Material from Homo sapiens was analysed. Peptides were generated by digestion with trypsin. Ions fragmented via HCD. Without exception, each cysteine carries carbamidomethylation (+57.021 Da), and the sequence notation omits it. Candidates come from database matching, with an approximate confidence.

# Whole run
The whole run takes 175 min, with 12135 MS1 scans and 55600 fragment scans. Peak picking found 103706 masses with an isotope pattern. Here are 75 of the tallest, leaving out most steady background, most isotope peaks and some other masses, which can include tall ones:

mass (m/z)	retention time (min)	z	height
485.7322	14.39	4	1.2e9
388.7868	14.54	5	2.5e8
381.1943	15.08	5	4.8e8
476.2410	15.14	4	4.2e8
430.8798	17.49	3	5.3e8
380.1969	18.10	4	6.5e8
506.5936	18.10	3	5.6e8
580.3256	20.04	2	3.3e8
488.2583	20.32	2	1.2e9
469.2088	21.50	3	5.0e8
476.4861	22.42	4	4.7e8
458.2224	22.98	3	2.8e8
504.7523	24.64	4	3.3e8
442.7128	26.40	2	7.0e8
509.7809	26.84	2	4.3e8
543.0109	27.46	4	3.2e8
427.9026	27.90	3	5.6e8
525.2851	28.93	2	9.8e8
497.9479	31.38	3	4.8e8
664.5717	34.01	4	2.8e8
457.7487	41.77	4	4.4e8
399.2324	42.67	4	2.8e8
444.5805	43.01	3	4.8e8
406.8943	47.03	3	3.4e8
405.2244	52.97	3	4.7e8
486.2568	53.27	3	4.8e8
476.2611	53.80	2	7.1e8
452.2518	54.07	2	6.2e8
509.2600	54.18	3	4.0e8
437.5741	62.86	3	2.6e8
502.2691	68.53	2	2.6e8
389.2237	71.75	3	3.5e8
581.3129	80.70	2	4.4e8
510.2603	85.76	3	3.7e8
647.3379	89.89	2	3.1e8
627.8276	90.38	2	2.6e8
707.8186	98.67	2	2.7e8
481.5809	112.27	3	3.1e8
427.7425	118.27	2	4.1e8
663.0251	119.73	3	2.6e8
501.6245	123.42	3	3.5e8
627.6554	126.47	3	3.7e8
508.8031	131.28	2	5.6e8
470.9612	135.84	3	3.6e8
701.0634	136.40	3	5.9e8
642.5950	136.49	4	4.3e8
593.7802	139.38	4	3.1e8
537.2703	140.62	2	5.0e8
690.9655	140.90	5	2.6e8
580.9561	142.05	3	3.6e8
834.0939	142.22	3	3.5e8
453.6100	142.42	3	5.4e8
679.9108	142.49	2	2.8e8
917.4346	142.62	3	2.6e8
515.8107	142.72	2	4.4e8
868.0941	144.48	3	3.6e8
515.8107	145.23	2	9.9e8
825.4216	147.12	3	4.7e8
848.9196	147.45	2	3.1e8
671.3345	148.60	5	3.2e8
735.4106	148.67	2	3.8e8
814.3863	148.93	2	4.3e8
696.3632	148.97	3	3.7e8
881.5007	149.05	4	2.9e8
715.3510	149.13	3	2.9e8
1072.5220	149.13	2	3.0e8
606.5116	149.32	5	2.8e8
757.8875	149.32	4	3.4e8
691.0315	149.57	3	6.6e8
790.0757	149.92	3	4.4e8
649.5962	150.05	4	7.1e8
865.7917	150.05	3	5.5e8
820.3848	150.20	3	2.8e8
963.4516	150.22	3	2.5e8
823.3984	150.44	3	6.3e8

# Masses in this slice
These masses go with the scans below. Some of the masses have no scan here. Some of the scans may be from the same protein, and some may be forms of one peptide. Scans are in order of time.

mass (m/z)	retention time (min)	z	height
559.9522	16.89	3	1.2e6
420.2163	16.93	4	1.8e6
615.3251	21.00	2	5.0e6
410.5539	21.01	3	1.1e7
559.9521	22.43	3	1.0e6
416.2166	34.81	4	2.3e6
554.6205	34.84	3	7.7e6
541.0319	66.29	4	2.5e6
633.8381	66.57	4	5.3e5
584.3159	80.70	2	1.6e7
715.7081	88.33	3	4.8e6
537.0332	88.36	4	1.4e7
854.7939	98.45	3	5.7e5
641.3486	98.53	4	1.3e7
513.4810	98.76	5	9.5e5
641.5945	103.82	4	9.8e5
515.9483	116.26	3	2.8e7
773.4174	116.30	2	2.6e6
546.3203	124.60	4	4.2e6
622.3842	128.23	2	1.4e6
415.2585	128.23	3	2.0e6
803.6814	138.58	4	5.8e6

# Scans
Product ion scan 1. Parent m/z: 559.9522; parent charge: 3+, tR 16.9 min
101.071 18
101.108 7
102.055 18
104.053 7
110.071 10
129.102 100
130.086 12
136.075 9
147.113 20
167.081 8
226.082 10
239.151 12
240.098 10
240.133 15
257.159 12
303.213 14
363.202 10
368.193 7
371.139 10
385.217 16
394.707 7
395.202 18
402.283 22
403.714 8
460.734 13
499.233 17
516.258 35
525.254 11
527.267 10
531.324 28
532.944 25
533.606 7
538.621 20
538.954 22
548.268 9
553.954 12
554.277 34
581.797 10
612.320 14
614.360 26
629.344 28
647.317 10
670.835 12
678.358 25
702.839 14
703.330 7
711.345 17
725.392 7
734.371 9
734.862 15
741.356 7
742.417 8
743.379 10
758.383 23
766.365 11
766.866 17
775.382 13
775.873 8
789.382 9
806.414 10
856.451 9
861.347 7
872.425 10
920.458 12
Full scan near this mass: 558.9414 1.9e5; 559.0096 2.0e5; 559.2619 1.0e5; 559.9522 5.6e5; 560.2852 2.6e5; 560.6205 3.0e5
Match: KQQMLENQM(ox)EVRK, very high, 99%
From: Spectrin beta chain, non-erythrocytic 1 (SPTBN1, Q01082)
What each peak is: 129.102 (y1-18) | 516.258 (b4) | 554.277 (parent-17^3+) | 629.344 (b5) | 531.324 (y4) | 614.360 (y5-64) | 678.358 (y5) | 758.383 (b6) | 402.283 (y3) | 538.954 (parent-64^3+ isotope) | 147.113 (y1) | 538.621 (parent-64^3+) | 101.071 (Q immonium) | 102.055 (E immonium) | 395.202 (y6-17^2+) | 499.233 (b4-17) | 711.345 (y11^2+) | 766.866 (y12-17^2+) | 385.217 (b3) | 240.133 (b2-17) | 612.320 (b5-17) | 702.839 (y11-17^2+) | 303.213 (y2) | 460.734 (y7^2+) | 775.382 (y12^2+) | 239.151 (b2-18) | 920.458 (y7) | 257.159 (b2) | 130.086 (y1-17) | 553.954 (parent-18^3+) | 766.365 (b12^2+) | 525.254 (y8^2+) | 872.425 (b7) | 806.414 (y6) | 581.797 (y9^2+) | 647.317 (y10^2+) | 743.379 (y12-64^2+) | 789.382 (y6-17) | 742.417 (y6-64) | 403.714 (y6^2+) | 104.053 (M immonium) | 394.707 (y6-18^2+) | 101.108 (a1) | 368.193 (b3-17) | 741.356 (b6-17)

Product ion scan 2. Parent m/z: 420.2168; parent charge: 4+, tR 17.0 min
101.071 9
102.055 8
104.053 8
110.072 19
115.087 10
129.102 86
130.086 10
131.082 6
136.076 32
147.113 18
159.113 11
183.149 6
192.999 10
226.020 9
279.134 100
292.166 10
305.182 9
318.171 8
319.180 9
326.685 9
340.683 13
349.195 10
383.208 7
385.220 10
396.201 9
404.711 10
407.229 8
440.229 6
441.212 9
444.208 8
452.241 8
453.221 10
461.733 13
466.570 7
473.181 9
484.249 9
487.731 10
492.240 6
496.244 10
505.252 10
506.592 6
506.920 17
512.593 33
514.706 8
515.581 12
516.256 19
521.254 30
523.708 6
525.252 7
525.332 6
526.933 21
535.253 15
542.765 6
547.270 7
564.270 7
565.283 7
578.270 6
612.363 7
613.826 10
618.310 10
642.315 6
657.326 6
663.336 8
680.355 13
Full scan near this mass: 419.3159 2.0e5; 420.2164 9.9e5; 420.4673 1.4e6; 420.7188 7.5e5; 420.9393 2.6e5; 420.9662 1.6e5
The same neutral mass as scan 1, in a different charge state and at about the same time. Recurring here: that scan's b3, b4, y1 and y8^2+.
Match: KQQMLENQM(ox)EVRK, high, 90%
From: Spectrin beta chain, non-erythrocytic 1 (SPTBN1, Q01082)
What each peak is: 129.102 (y1-18) | 516.256 (b4) | 147.113 (y1) | 130.086 (y1-17) | 385.220 (b3) | 101.071 (Q immonium) | 104.053 (M immonium) | 102.055 (E immonium) | 525.252 (y8^2+) | 492.240 (b8-17^2+)

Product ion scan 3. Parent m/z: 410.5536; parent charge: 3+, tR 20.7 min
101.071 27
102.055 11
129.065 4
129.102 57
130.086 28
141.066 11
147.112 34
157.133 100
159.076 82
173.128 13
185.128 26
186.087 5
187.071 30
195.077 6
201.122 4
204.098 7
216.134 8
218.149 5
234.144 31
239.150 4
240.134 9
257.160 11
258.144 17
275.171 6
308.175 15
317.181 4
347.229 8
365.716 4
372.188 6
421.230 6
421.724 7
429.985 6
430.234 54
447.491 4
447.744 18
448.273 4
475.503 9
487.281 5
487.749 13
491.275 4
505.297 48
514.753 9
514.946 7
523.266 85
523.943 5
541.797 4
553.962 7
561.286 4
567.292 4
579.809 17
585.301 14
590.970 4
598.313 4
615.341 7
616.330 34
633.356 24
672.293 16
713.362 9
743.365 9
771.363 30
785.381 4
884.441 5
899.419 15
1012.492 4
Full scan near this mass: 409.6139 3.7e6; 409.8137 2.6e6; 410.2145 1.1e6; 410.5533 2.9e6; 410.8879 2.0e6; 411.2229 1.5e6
Match: ALADEREAVQK, very high, 99%
From: Spectrin beta chain, non-erythrocytic 1 (SPTBN1, Q01082) (or a close relative)
What each peak is: 157.133 (a2) | 523.266 (y9^2+) | 129.102 (y1-18) | 430.234 (y7^2+) | 147.112 (y1) | 130.086 (y1-17) | 101.071 (Q immonium) | 185.128 (b2) | 579.809 (y10^2+) | 258.144 (y2-17) | 487.749 (y8^2+) | 102.055 (E immonium) | 257.160 (y2-18) | 514.753 (y9-17^2+) | 421.724 (y7-17^2+) | 275.171 (y2) | 421.230 (y7-18^2+) | 785.381 (b7) | 365.716 (y6^2+)

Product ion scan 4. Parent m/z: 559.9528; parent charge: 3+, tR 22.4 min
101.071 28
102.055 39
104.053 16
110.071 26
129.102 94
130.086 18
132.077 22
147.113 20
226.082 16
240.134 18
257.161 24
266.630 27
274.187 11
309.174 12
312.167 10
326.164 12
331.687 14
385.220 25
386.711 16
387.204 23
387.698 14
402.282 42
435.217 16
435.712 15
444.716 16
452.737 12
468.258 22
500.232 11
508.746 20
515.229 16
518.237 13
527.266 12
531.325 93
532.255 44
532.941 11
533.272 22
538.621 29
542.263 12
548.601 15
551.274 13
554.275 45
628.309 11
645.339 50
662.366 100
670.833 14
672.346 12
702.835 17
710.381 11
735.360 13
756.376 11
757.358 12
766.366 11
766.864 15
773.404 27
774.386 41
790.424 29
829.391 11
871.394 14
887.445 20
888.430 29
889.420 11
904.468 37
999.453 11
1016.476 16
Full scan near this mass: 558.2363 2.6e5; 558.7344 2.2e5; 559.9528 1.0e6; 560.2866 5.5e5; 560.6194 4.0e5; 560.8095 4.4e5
Same precursor as scan 1, but 6 min later. A modification may sit on another residue here, which would move the fragments between the two sites. Shared peaks include that scan's b2, b3, b12^2+, y1, y3 and y4.
Match: KQQM(ox)LENQMEVRK, very high, 99%
From: Spectrin beta chain, non-erythrocytic 1 (SPTBN1, Q01082)
What each peak is: 662.366 (y5) | 129.102 (y1-18) | 531.325 (y4) | 645.339 (b5) | 554.275 (parent-17^3+) | 532.255 (b4) | 402.282 (y3) | 774.386 (b6) | 102.055 (E immonium) | 904.468 (y7) | 538.621 (parent-64^3+) | 888.430 (b7) | 790.424 (y6) | 101.071 (Q immonium) | 266.630 (b4^2+) | 773.404 (y6-17) | 385.220 (b3) | 257.161 (b2) | 387.204 (y6-17^2+) | 468.258 (b4-64) | 147.113 (y1) | 508.746 (b8^2+) | 887.445 (y7-17) | 130.086 (y1-17) | 240.134 (b2-17) | 702.835 (y11-17^2+) | 515.229 (b4-17) | 1016.476 (b8) | 104.053 (M immonium) | 444.716 (b7^2+) | 386.711 (y6-18^2+) | 766.864 (y12-17^2+) | 435.712 (b7-18^2+) | 331.687 (y5^2+) | 871.394 (b7-17) | 387.698 (b6^2+) | 757.358 (b6-17) | 452.737 (y7^2+) | 628.309 (b5-17) | 500.232 (b8-17^2+) | 756.376 (b6-18) | 766.366 (b12^2+) | 710.381 (b6-64) | 999.453 (b8-17)

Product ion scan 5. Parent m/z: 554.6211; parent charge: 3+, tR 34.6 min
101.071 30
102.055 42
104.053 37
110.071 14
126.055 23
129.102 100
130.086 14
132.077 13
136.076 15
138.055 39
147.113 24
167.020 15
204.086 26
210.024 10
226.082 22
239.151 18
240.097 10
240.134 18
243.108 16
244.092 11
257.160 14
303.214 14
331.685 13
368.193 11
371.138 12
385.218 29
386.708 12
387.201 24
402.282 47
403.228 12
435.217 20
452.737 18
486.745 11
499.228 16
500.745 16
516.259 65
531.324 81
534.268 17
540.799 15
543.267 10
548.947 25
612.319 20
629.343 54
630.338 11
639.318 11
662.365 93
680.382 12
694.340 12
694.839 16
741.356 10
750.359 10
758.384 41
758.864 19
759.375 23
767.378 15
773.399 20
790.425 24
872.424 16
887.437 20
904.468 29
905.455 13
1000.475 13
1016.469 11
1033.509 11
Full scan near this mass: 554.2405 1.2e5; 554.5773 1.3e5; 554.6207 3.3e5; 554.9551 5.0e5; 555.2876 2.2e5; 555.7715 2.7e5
Against scan 1, this peptide measures about 15.99 Da lighter. Recurring here: scan 1's b4, b5, b6, b7, y1, y2, y3 and y4. Shifted by that mass, divided by the ion's charge: scan 1's y5 to 662.365, y6 to 790.425, y7 to 904.468, y7^2+ to 452.737, y10^2+ to 639.318.
Match: KQQMLENQMEVRK, very high, 99%
From: Spectrin beta chain, non-erythrocytic 1 (SPTBN1, Q01082)
What each peak is: 129.102 (y1-18) | 662.365 (y5) | 531.324 (y4) | 516.259 (b4) | 629.343 (b5) | 402.282 (y3) | 102.055 (E immonium) | 758.384 (b6) | 104.053 (M immonium) | 101.071 (Q immonium) | 904.468 (y7) | 385.218 (b3) | 548.947 (parent-17^3+) | 790.425 (y6) | 387.201 (y6-17^2+) | 147.113 (y1) | 226.082 (internal EN-18) | 612.319 (b5-17) | 887.437 (y7-17) | 773.399 (y6-17) | 758.864 (y12-17^2+) | 239.151 (b2-18) | 452.737 (y7^2+) | 240.134 (b2-17) | 499.228 (b4-17) | 694.839 (y11-17^2+) | 243.108 (internal NQ) | 500.745 (b8^2+) | 872.424 (b7) | 767.378 (y12^2+) | 130.086 (y1-17) | 257.160 (b2) | 303.214 (y2) | 331.685 (y5^2+) | 386.708 (y6-18^2+) | 694.340 (y11-18^2+) | 639.318 (y10^2+) | 1033.509 (y8) | 244.092 (internal EN) | 368.193 (b3-17) | 741.356 (b6-17)

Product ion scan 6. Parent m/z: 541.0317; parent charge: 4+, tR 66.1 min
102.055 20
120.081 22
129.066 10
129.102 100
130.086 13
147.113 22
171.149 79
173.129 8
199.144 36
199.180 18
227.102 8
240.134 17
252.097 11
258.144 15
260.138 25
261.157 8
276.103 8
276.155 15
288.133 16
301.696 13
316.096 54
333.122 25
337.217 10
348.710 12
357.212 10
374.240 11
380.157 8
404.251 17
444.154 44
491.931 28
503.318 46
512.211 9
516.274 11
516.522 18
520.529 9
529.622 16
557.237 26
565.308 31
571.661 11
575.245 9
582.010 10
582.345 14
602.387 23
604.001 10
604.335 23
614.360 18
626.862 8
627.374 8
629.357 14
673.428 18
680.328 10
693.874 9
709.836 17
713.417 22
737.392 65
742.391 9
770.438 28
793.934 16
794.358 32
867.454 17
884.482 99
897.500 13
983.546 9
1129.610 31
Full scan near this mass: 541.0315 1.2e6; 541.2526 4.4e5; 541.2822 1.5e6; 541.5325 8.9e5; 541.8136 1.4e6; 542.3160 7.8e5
Match: EGM(ox)QLISEKPETEAVVKEK, very high, 99%
From: Spectrin beta chain, non-erythrocytic 1 (SPTBN1, Q01082)
What each peak is: 129.102 (y1-18) | 737.392 (y13^2+) | 316.096 (b3-18) | 503.318 (y4) | 444.154 (b4-18) | 565.308 (y10^2+) | 1129.610 (y10) | 491.931 (y13^3+) | 557.237 (b5-18) | 333.122 (internal GM(ox)Q) | 602.387 (y5) | 147.113 (y1) | 102.055 (a1) | 673.428 (y6) | 404.251 (y3) | 793.934 (y14^2+) | 529.622 (y14^3+) | 276.155 (y2) | 258.144 (y2-18) | 629.357 (y11^2+) | 301.696 (y5^2+) | 130.086 (y1-17) | 337.217 (y6^2+) | 357.212 (internal VKE) | 680.328 (b12^2+) | 575.245 (b5) | 693.874 (y12^2+) | 276.103 (internal M(ox)Q) | 227.102 (internal PE)
Probably co-isolated: VVNGPEILNK/2 at m/z 541.81, with 199.144 (b2) | 261.157 (y2) | 374.240 (y3) | 713.417 (y6) | 770.438 (y7) | 884.482 (y8) | 983.546 (y9)

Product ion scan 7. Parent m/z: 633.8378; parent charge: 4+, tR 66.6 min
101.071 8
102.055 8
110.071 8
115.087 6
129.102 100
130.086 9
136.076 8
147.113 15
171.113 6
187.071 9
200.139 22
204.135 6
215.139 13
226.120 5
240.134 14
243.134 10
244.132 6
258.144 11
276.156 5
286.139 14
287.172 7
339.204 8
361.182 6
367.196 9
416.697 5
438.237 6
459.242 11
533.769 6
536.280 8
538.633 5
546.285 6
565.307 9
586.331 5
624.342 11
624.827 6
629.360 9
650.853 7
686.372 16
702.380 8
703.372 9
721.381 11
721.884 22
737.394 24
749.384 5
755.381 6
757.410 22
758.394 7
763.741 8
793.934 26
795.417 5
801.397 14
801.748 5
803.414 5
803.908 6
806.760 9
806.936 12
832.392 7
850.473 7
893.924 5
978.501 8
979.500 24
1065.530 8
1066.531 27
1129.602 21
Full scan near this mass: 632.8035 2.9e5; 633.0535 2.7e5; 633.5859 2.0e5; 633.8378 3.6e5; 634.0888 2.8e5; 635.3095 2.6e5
Match: IEKEGM(ox)QLISEKPETEAVVKEK with an M+1 precursor, high, 90%
From: Spectrin beta chain, non-erythrocytic 1 (SPTBN1, Q01082)
What each peak is: 129.102 (y1-18) | 793.934 (y14^2+) | 737.394 (y13^2+) | 979.500 (y17-17^2+) | 1129.602 (y10) | 147.113 (y1) | 215.139 (a2) | 258.144 (y2-18) | 243.134 (b2) | 565.307 (y10^2+) | 629.360 (y11^2+) | 130.086 (y1-17) | 806.760 (y21^3+) | 101.071 (Q immonium) | 763.741 (y20^3+) | 102.055 (E immonium) | 832.392 (b7) | 850.473 (y15^2+) | 276.156 (y2) | 416.697 (b7^2+)

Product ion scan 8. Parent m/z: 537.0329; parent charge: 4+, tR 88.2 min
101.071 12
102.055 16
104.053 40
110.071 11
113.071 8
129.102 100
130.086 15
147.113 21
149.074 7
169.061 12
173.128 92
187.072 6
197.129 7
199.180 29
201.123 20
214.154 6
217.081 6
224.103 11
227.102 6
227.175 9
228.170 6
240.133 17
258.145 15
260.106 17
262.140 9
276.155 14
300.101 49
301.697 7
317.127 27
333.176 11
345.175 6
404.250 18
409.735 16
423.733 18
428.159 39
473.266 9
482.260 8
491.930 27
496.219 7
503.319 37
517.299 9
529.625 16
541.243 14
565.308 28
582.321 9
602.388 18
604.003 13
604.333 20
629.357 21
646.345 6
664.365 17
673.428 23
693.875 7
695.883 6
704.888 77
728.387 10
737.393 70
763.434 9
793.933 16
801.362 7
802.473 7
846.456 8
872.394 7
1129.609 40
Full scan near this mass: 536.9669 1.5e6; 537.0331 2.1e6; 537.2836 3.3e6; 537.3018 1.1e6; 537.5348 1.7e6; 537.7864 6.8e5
Compared with scan 6, the neutral mass is about 16.00 Da lighter. Shared peaks include scan 6's y10, y10^2+, y11^2+, y12^2+, y13^2+, y13^3+, y14^2+ and y14^3+.
Match: EGMQLISEKPETEAVVKEK, very high, 99%
From: Spectrin beta chain, non-erythrocytic 1 (SPTBN1, Q01082)
What each peak is: 129.102 (y1-18) | 173.128 (internal IS-28) | 737.393 (y13^2+) | 300.101 (b3-18) | 1129.609 (y10) | 104.053 (M immonium) | 428.159 (b4-18) | 503.319 (y4) | 199.180 (internal LI-28) | 565.308 (y10^2+) | 317.127 (internal GMQ) | 491.930 (y13^3+) | 673.428 (y6) | 629.357 (y11^2+) | 147.113 (y1) | 201.123 (internal IS) | 602.388 (y5) | 404.250 (y3) | 260.106 (internal MQ) | 529.625 (y14^3+) | 793.933 (y14^2+) | 102.055 (a1) | 258.145 (y2-18) | 130.086 (y1-17) | 276.155 (y2) | 541.243 (b5-18) | 169.061 (b2-18) | 101.071 (Q immonium) | 728.387 (y13-18^2+) | 227.175 (internal LI) | 802.473 (y7) | 693.875 (y12^2+) | 301.697 (y5^2+) | 345.175 (internal SEK) | 217.081 (internal SE) | 187.072 (b2) | 227.102 (internal PE) | 228.170 (internal VK)

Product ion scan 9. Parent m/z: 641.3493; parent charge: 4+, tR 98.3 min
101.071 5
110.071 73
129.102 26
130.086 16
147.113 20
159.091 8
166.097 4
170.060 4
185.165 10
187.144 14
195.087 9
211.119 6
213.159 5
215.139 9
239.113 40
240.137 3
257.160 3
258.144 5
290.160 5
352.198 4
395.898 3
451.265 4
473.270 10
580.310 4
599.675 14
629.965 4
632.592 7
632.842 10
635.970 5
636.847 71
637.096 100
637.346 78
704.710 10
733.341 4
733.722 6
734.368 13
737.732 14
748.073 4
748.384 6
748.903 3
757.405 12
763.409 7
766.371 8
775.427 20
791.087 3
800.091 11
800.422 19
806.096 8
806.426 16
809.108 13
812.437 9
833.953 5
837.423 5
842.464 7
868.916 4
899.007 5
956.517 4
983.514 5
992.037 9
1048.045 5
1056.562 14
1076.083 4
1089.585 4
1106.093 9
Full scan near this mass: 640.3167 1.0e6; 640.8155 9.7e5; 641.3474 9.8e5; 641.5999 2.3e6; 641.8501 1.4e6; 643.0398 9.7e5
Match: HTLVEADIGIQAERVRGVNASAQK, very high, 99%
From: Spectrin beta chain, non-erythrocytic 1 (SPTBN1, Q01082)
What each peak is: 637.096 (parent-17^4+) | 637.346 (parent-17^4+ isotope) | 110.071 (H immonium) | 636.847 (parent-18^4+) | 239.113 (b2) | 129.102 (y1-18) | 147.113 (y1) | 775.427 (y22^3+) | 806.426 (b23^3+ isotope) | 130.086 (y1-17) | 599.675 (y17^3+) | 737.732 (y21^3+) | 1056.562 (y20^2+) | 187.144 (internal TL-28) | 809.108 (y23^3+) | 757.405 (y14^2+) | 704.710 (y20^3+) | 185.165 (internal LV-28) | 215.139 (internal TL) | 1106.093 (y21^2+) | 992.037 (y19^2+) | 766.371 (b7) | 806.096 (b23^3+) | 842.464 (y16^2+) | 763.409 (b22^3+) | 211.119 (a2) | 258.144 (y2-17) | 899.007 (y17^2+) | 101.071 (Q immonium) | 833.953 (y16-17^2+) | 213.159 (internal LV) | 1048.045 (y20-17^2+) | 451.265 (b4) | 352.198 (b3) | 580.310 (b5) | 956.517 (y18^2+) | 257.160 (y2-18) | 748.903 (y14-17^2+) | 395.898 (y11^3+)

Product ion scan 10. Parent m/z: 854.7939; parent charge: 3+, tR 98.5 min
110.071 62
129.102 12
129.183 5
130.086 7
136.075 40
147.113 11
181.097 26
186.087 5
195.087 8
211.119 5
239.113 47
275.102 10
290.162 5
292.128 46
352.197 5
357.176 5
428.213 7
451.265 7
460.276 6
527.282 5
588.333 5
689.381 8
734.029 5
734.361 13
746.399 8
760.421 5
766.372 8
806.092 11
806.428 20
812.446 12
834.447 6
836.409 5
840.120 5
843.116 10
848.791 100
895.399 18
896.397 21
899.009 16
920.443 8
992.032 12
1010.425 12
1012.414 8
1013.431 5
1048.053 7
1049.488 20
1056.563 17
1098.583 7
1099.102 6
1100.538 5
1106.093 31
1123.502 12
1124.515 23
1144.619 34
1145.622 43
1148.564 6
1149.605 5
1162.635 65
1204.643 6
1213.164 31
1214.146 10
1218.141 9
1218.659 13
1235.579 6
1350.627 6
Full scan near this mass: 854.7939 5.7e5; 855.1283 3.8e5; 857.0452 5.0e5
The same neutral mass as scan 9, in a different charge state and at about the same time. Recurring here: scan 9's b3, b4, b7, y1, y17^2+, y19^2+, y20^2+ and y21^2+.
Match: HTLVEADIGIQAERVRGVNASAQK, high, 90%
From: Spectrin beta chain, non-erythrocytic 1 (SPTBN1, Q01082)
What each peak is: 848.791 (parent-18^3+) | 1162.635 (y22^2+) | 110.071 (H immonium) | 239.113 (b2) | 1144.619 (b22^2+) | 1106.093 (y21^2+) | 1213.164 (y23^2+) | 1056.563 (y20^2+) | 899.009 (y17^2+) | 992.032 (y19^2+) | 129.102 (y1-18) | 147.113 (y1) | 766.372 (b7) | 451.265 (b4) | 1048.053 (y20-17^2+) | 130.086 (y1-17) | 1204.643 (y23-17^2+) | 357.176 (internal ADIG) | 352.197 (b3) | 186.087 (internal NA) | 211.119 (a2)

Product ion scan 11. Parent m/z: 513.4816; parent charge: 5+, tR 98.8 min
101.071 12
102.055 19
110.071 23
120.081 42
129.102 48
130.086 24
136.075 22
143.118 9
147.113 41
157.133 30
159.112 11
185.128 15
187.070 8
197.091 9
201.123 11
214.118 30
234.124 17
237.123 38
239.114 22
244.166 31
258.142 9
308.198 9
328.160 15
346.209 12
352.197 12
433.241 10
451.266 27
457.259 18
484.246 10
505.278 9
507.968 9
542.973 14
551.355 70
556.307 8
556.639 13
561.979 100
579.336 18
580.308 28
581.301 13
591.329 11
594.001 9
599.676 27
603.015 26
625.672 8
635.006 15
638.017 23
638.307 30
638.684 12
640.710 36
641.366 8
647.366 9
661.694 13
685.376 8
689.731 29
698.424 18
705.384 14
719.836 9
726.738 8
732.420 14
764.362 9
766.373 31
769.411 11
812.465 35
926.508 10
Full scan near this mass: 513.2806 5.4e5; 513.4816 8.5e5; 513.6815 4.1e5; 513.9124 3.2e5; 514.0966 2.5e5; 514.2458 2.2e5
Match: HTLVEADIGIQAERVRGVNASAQK with an M+1 precursor, very high, 98%
From: Spectrin beta chain, non-erythrocytic 1 (SPTBN1, Q01082)
What each peak is: 561.979 (y16^3+) | 129.102 (y1-18) | 147.113 (y1) | 766.373 (b7) | 580.308 (b5) | 451.266 (b4) | 599.676 (y17^3+) | 130.086 (y1-17) | 638.017 (y18^3+) | 110.071 (H immonium) | 239.114 (b2) | 102.055 (E immonium) | 542.973 (y15^3+) | 661.694 (y19^3+) | 346.209 (y3) | 352.197 (b3) | 101.071 (Q immonium) | 433.241 (y4) | 505.278 (y14^3+) | 258.142 (y2-17)

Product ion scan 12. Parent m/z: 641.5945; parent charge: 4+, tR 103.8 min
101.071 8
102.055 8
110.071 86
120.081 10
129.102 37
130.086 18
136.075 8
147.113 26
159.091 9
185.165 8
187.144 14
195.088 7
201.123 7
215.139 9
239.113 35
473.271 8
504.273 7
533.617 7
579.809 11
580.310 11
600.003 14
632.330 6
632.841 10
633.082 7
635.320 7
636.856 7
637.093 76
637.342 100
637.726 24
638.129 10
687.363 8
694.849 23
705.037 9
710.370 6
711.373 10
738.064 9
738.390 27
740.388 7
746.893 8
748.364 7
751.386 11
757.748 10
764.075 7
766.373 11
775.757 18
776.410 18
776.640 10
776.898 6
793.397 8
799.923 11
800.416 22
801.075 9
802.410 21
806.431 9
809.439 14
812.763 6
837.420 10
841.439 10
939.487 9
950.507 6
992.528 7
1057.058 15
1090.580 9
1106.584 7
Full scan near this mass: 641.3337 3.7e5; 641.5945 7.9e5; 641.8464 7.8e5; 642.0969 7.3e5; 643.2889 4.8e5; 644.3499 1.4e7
Compared with scan 9, this peptide measures about 0.98 Da heavier. Shared peaks include that scan's b2, b5, b7 and y1. Shifted by that mass, divided by the ion's charge: scan 9's b23^3+ to 806.431, y17^3+ to 600.003, y19^2+ to 992.528, y20^2+ to 1057.058, y20^3+ to 705.037.
Match: HTLVEADIGIQAERVRGVN(deam)ASAQK, moderate, 70%; else HTLVEADIGIQ(deam)AERVRGVNASAQK, very low, 10%
From: Spectrin beta chain, non-erythrocytic 1 (SPTBN1, Q01082)
What each peak is (best match): 637.342 (parent-17^4+) | 110.071 (H immonium) | 637.093 (parent-18^4+) | 129.102 (y1-18) | 239.113 (b2) | 147.113 (y1) | 775.757 (y22^3+) | 130.086 (y1-17) | 1057.058 (y20^2+) | 187.144 (internal TL-28) | 600.003 (y17^3+) | 809.439 (y23^3+) | 580.310 (b5) | 766.373 (b7) | 705.037 (y20^3+) | 806.431 (b23^3+) | 215.139 (internal TL) | 738.064 (y21^3+) | 101.071 (Q immonium) | 687.363 (b19^3+) | 102.055 (E immonium) | 504.273 (y5) | 748.364 (b7-18) | 1106.584 (y21^2+) | 992.528 (y19^2+)

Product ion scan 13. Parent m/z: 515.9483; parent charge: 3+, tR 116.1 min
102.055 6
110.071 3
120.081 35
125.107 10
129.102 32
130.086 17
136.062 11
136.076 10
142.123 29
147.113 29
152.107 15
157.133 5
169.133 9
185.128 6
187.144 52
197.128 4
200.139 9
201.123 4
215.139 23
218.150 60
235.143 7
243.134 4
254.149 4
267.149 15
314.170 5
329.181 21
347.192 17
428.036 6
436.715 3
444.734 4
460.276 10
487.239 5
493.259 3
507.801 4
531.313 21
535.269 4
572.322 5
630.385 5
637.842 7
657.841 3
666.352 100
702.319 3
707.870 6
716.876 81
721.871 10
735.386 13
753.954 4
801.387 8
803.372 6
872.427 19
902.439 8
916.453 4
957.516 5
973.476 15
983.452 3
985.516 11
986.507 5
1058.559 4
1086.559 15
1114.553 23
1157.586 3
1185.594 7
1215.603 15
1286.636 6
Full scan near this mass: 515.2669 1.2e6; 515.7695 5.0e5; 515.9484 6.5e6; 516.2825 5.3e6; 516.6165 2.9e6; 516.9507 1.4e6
Match: LTGMERDLVAIEAK, very high, 99%
From: Spectrin beta chain, non-erythrocytic 1 (SPTBN1, Q01082)
What each peak is: 666.352 (y12^2+) | 716.876 (y13^2+) | 218.150 (y2) | 187.144 (a2) | 129.102 (y1-18) | 147.113 (y1) | 215.139 (b2) | 329.181 (y3-18) | 531.313 (y5) | 130.086 (y1-17) | 347.192 (y3) | 1086.559 (b10) | 460.276 (y4) | 200.139 (y2-18) | 637.842 (y11^2+) | 803.372 (b7) | 185.128 (internal AI) | 707.870 (y13-18^2+) | 102.055 (E immonium) | 630.385 (y6) | 314.170 (internal AIE) | 572.322 (y10^2+) | 157.133 (internal AI-28) | 254.149 (b3-18) | 201.123 (y2-17) | 535.269 (b10-17^2+) | 507.801 (y9^2+) | 916.453 (b8) | 243.134 (internal IE) | 1058.559 (a10) | 197.128 (b2-18) | 657.841 (y12-17^2+)

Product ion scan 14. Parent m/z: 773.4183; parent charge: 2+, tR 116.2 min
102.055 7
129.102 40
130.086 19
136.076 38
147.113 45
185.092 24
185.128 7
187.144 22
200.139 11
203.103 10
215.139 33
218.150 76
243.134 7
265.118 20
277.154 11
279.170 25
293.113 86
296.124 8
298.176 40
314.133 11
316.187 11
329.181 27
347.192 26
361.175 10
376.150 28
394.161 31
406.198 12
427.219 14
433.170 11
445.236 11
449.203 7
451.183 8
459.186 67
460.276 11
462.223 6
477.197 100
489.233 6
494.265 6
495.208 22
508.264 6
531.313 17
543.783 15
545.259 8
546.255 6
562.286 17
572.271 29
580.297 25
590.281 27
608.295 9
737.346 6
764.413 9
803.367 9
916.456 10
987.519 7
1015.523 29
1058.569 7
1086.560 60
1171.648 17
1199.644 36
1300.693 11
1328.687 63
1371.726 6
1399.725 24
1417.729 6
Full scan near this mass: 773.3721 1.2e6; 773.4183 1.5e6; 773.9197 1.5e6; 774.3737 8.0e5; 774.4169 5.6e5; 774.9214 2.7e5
Same neutral mass as scan 13, at another charge and at about the same time. Recurring here: that scan's b7, b8, b10, y1, y2, y3, y4 and y5.
Match: LTGMERDLVAIEAK, very high, 99%
From: Spectrin beta chain, non-erythrocytic 1 (SPTBN1, Q01082)
What each peak is: 218.150 (y2) | 1328.687 (b12) | 1086.560 (b10) | 147.113 (y1) | 129.102 (y1-18) | 1199.644 (b11) | 215.139 (b2) | 1015.523 (b9) | 329.181 (y3-18) | 347.192 (y3) | 1399.725 (b13) | 187.144 (a2) | 130.086 (y1-17) | 1171.648 (a11) | 531.313 (y5) | 543.783 (b10^2+) | 460.276 (y4) | 200.139 (y2-18) | 1300.693 (a12) | 916.456 (b8) | 764.413 (parent-18^2+) | 803.367 (b7) | 102.055 (E immonium) | 1058.569 (a10) | 508.264 (b9^2+) | 1371.726 (a13)

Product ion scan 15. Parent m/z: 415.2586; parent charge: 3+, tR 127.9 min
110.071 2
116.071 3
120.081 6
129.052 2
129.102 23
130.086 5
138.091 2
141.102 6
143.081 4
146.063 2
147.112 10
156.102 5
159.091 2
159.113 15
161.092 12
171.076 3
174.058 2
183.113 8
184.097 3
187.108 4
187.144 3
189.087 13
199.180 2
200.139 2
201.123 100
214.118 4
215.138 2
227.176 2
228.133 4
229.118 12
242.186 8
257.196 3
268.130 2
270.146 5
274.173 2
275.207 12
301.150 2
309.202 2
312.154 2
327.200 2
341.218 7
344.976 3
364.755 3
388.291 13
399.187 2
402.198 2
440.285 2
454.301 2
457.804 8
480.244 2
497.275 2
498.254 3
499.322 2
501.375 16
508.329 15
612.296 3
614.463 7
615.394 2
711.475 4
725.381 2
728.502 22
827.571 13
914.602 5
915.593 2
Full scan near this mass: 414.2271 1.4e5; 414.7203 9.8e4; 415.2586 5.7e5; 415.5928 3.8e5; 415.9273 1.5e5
Match: DLTSVNILLKK, very high, 99%
From: Spectrin beta chain, non-erythrocytic 1 (SPTBN1, Q01082) (or a close relative)
What each peak is: 201.123 (a2) | 129.102 (y1-18) | 728.502 (y6) | 501.375 (y4) | 159.113 (internal SV-28) | 508.329 (y9^2+) | 388.291 (y3) | 827.571 (y7) | 189.087 (internal TS) | 161.092 (internal TS-28) | 229.118 (b2) | 275.207 (y2) | 147.112 (y1) | 457.804 (y8^2+) | 242.186 (internal LK) | 341.218 (internal NIL) | 614.463 (y5) | 130.086 (y1-17) | 914.602 (y8) | 187.108 (internal SV) | 228.133 (internal NI) | 214.118 (internal VN) | 711.475 (y6-17) | 187.144 (internal LT-28) | 612.296 (b6-18) | 257.196 (y2-18) | 364.755 (y6^2+) | 498.254 (b5-18) | 171.076 (internal TS-18) | 454.301 (internal NILL) | 399.187 (b4-18) | 327.200 (internal VNI) | 301.150 (internal SVN) | 499.322 (y9-18^2+) | 312.154 (b3-18) | 402.198 (internal TSVN) | 200.139 (internal NI-28) | 215.138 (internal LT) | 440.285 (internal VNIL) | 227.176 (internal IL) | 199.180 (internal IL-28) | 725.381 (b7-18)

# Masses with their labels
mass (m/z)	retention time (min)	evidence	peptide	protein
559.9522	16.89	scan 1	KQQMLENQM(ox)EVRK	SPTBN1
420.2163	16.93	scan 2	KQQMLENQM(ox)EVRK	SPTBN1
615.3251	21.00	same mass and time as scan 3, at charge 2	ALADEREAVQK	SPTBN1 (or a close relative)
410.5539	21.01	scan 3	ALADEREAVQK	SPTBN1 (or a close relative)
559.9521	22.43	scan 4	KQQM(ox)LENQMEVRK	SPTBN1
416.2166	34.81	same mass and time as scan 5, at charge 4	KQQMLENQMEVRK	SPTBN1
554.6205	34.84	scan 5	KQQMLENQMEVRK	SPTBN1
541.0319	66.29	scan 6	EGM(ox)QLISEKPETEAVVKEK	SPTBN1
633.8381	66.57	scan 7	IEKEGM(ox)QLISEKPETEAVVKEK with an M+1 precursor	SPTBN1
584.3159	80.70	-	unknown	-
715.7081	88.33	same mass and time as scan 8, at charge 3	EGMQLISEKPETEAVVKEK	SPTBN1
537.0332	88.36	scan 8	EGMQLISEKPETEAVVKEK	SPTBN1
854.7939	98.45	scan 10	HTLVEADIGIQAERVRGVNASAQK	SPTBN1
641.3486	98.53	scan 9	HTLVEADIGIQAERVRGVNASAQK	SPTBN1
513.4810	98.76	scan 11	HTLVEADIGIQAERVRGVNASAQK with an M+1 precursor	SPTBN1
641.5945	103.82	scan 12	HTLVEADIGIQAERVRGVN(deam)ASAQK (site uncertain)	SPTBN1
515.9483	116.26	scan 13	LTGMERDLVAIEAK	SPTBN1
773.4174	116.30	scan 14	LTGMERDLVAIEAK	SPTBN1
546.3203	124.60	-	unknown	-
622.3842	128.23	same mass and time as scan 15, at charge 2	DLTSVNILLKK	SPTBN1 (or a close relative)
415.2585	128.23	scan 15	DLTSVNILLKK	SPTBN1 (or a close relative)
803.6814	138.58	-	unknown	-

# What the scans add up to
- Scans 1, 2, 3, 4, 5, 6, 7, 8, 9, 10, 11, 12, 13, 14 and 15: 7 peptides of Spectrin beta chain, non-erythrocytic 1 (SPTBN1, Q01082). These scans cover residues 47-57, 570-593, 998-1011, 1333-1354 and 1411-1433 of its 2364 residues. 2 of the peptides could also come from a close relative.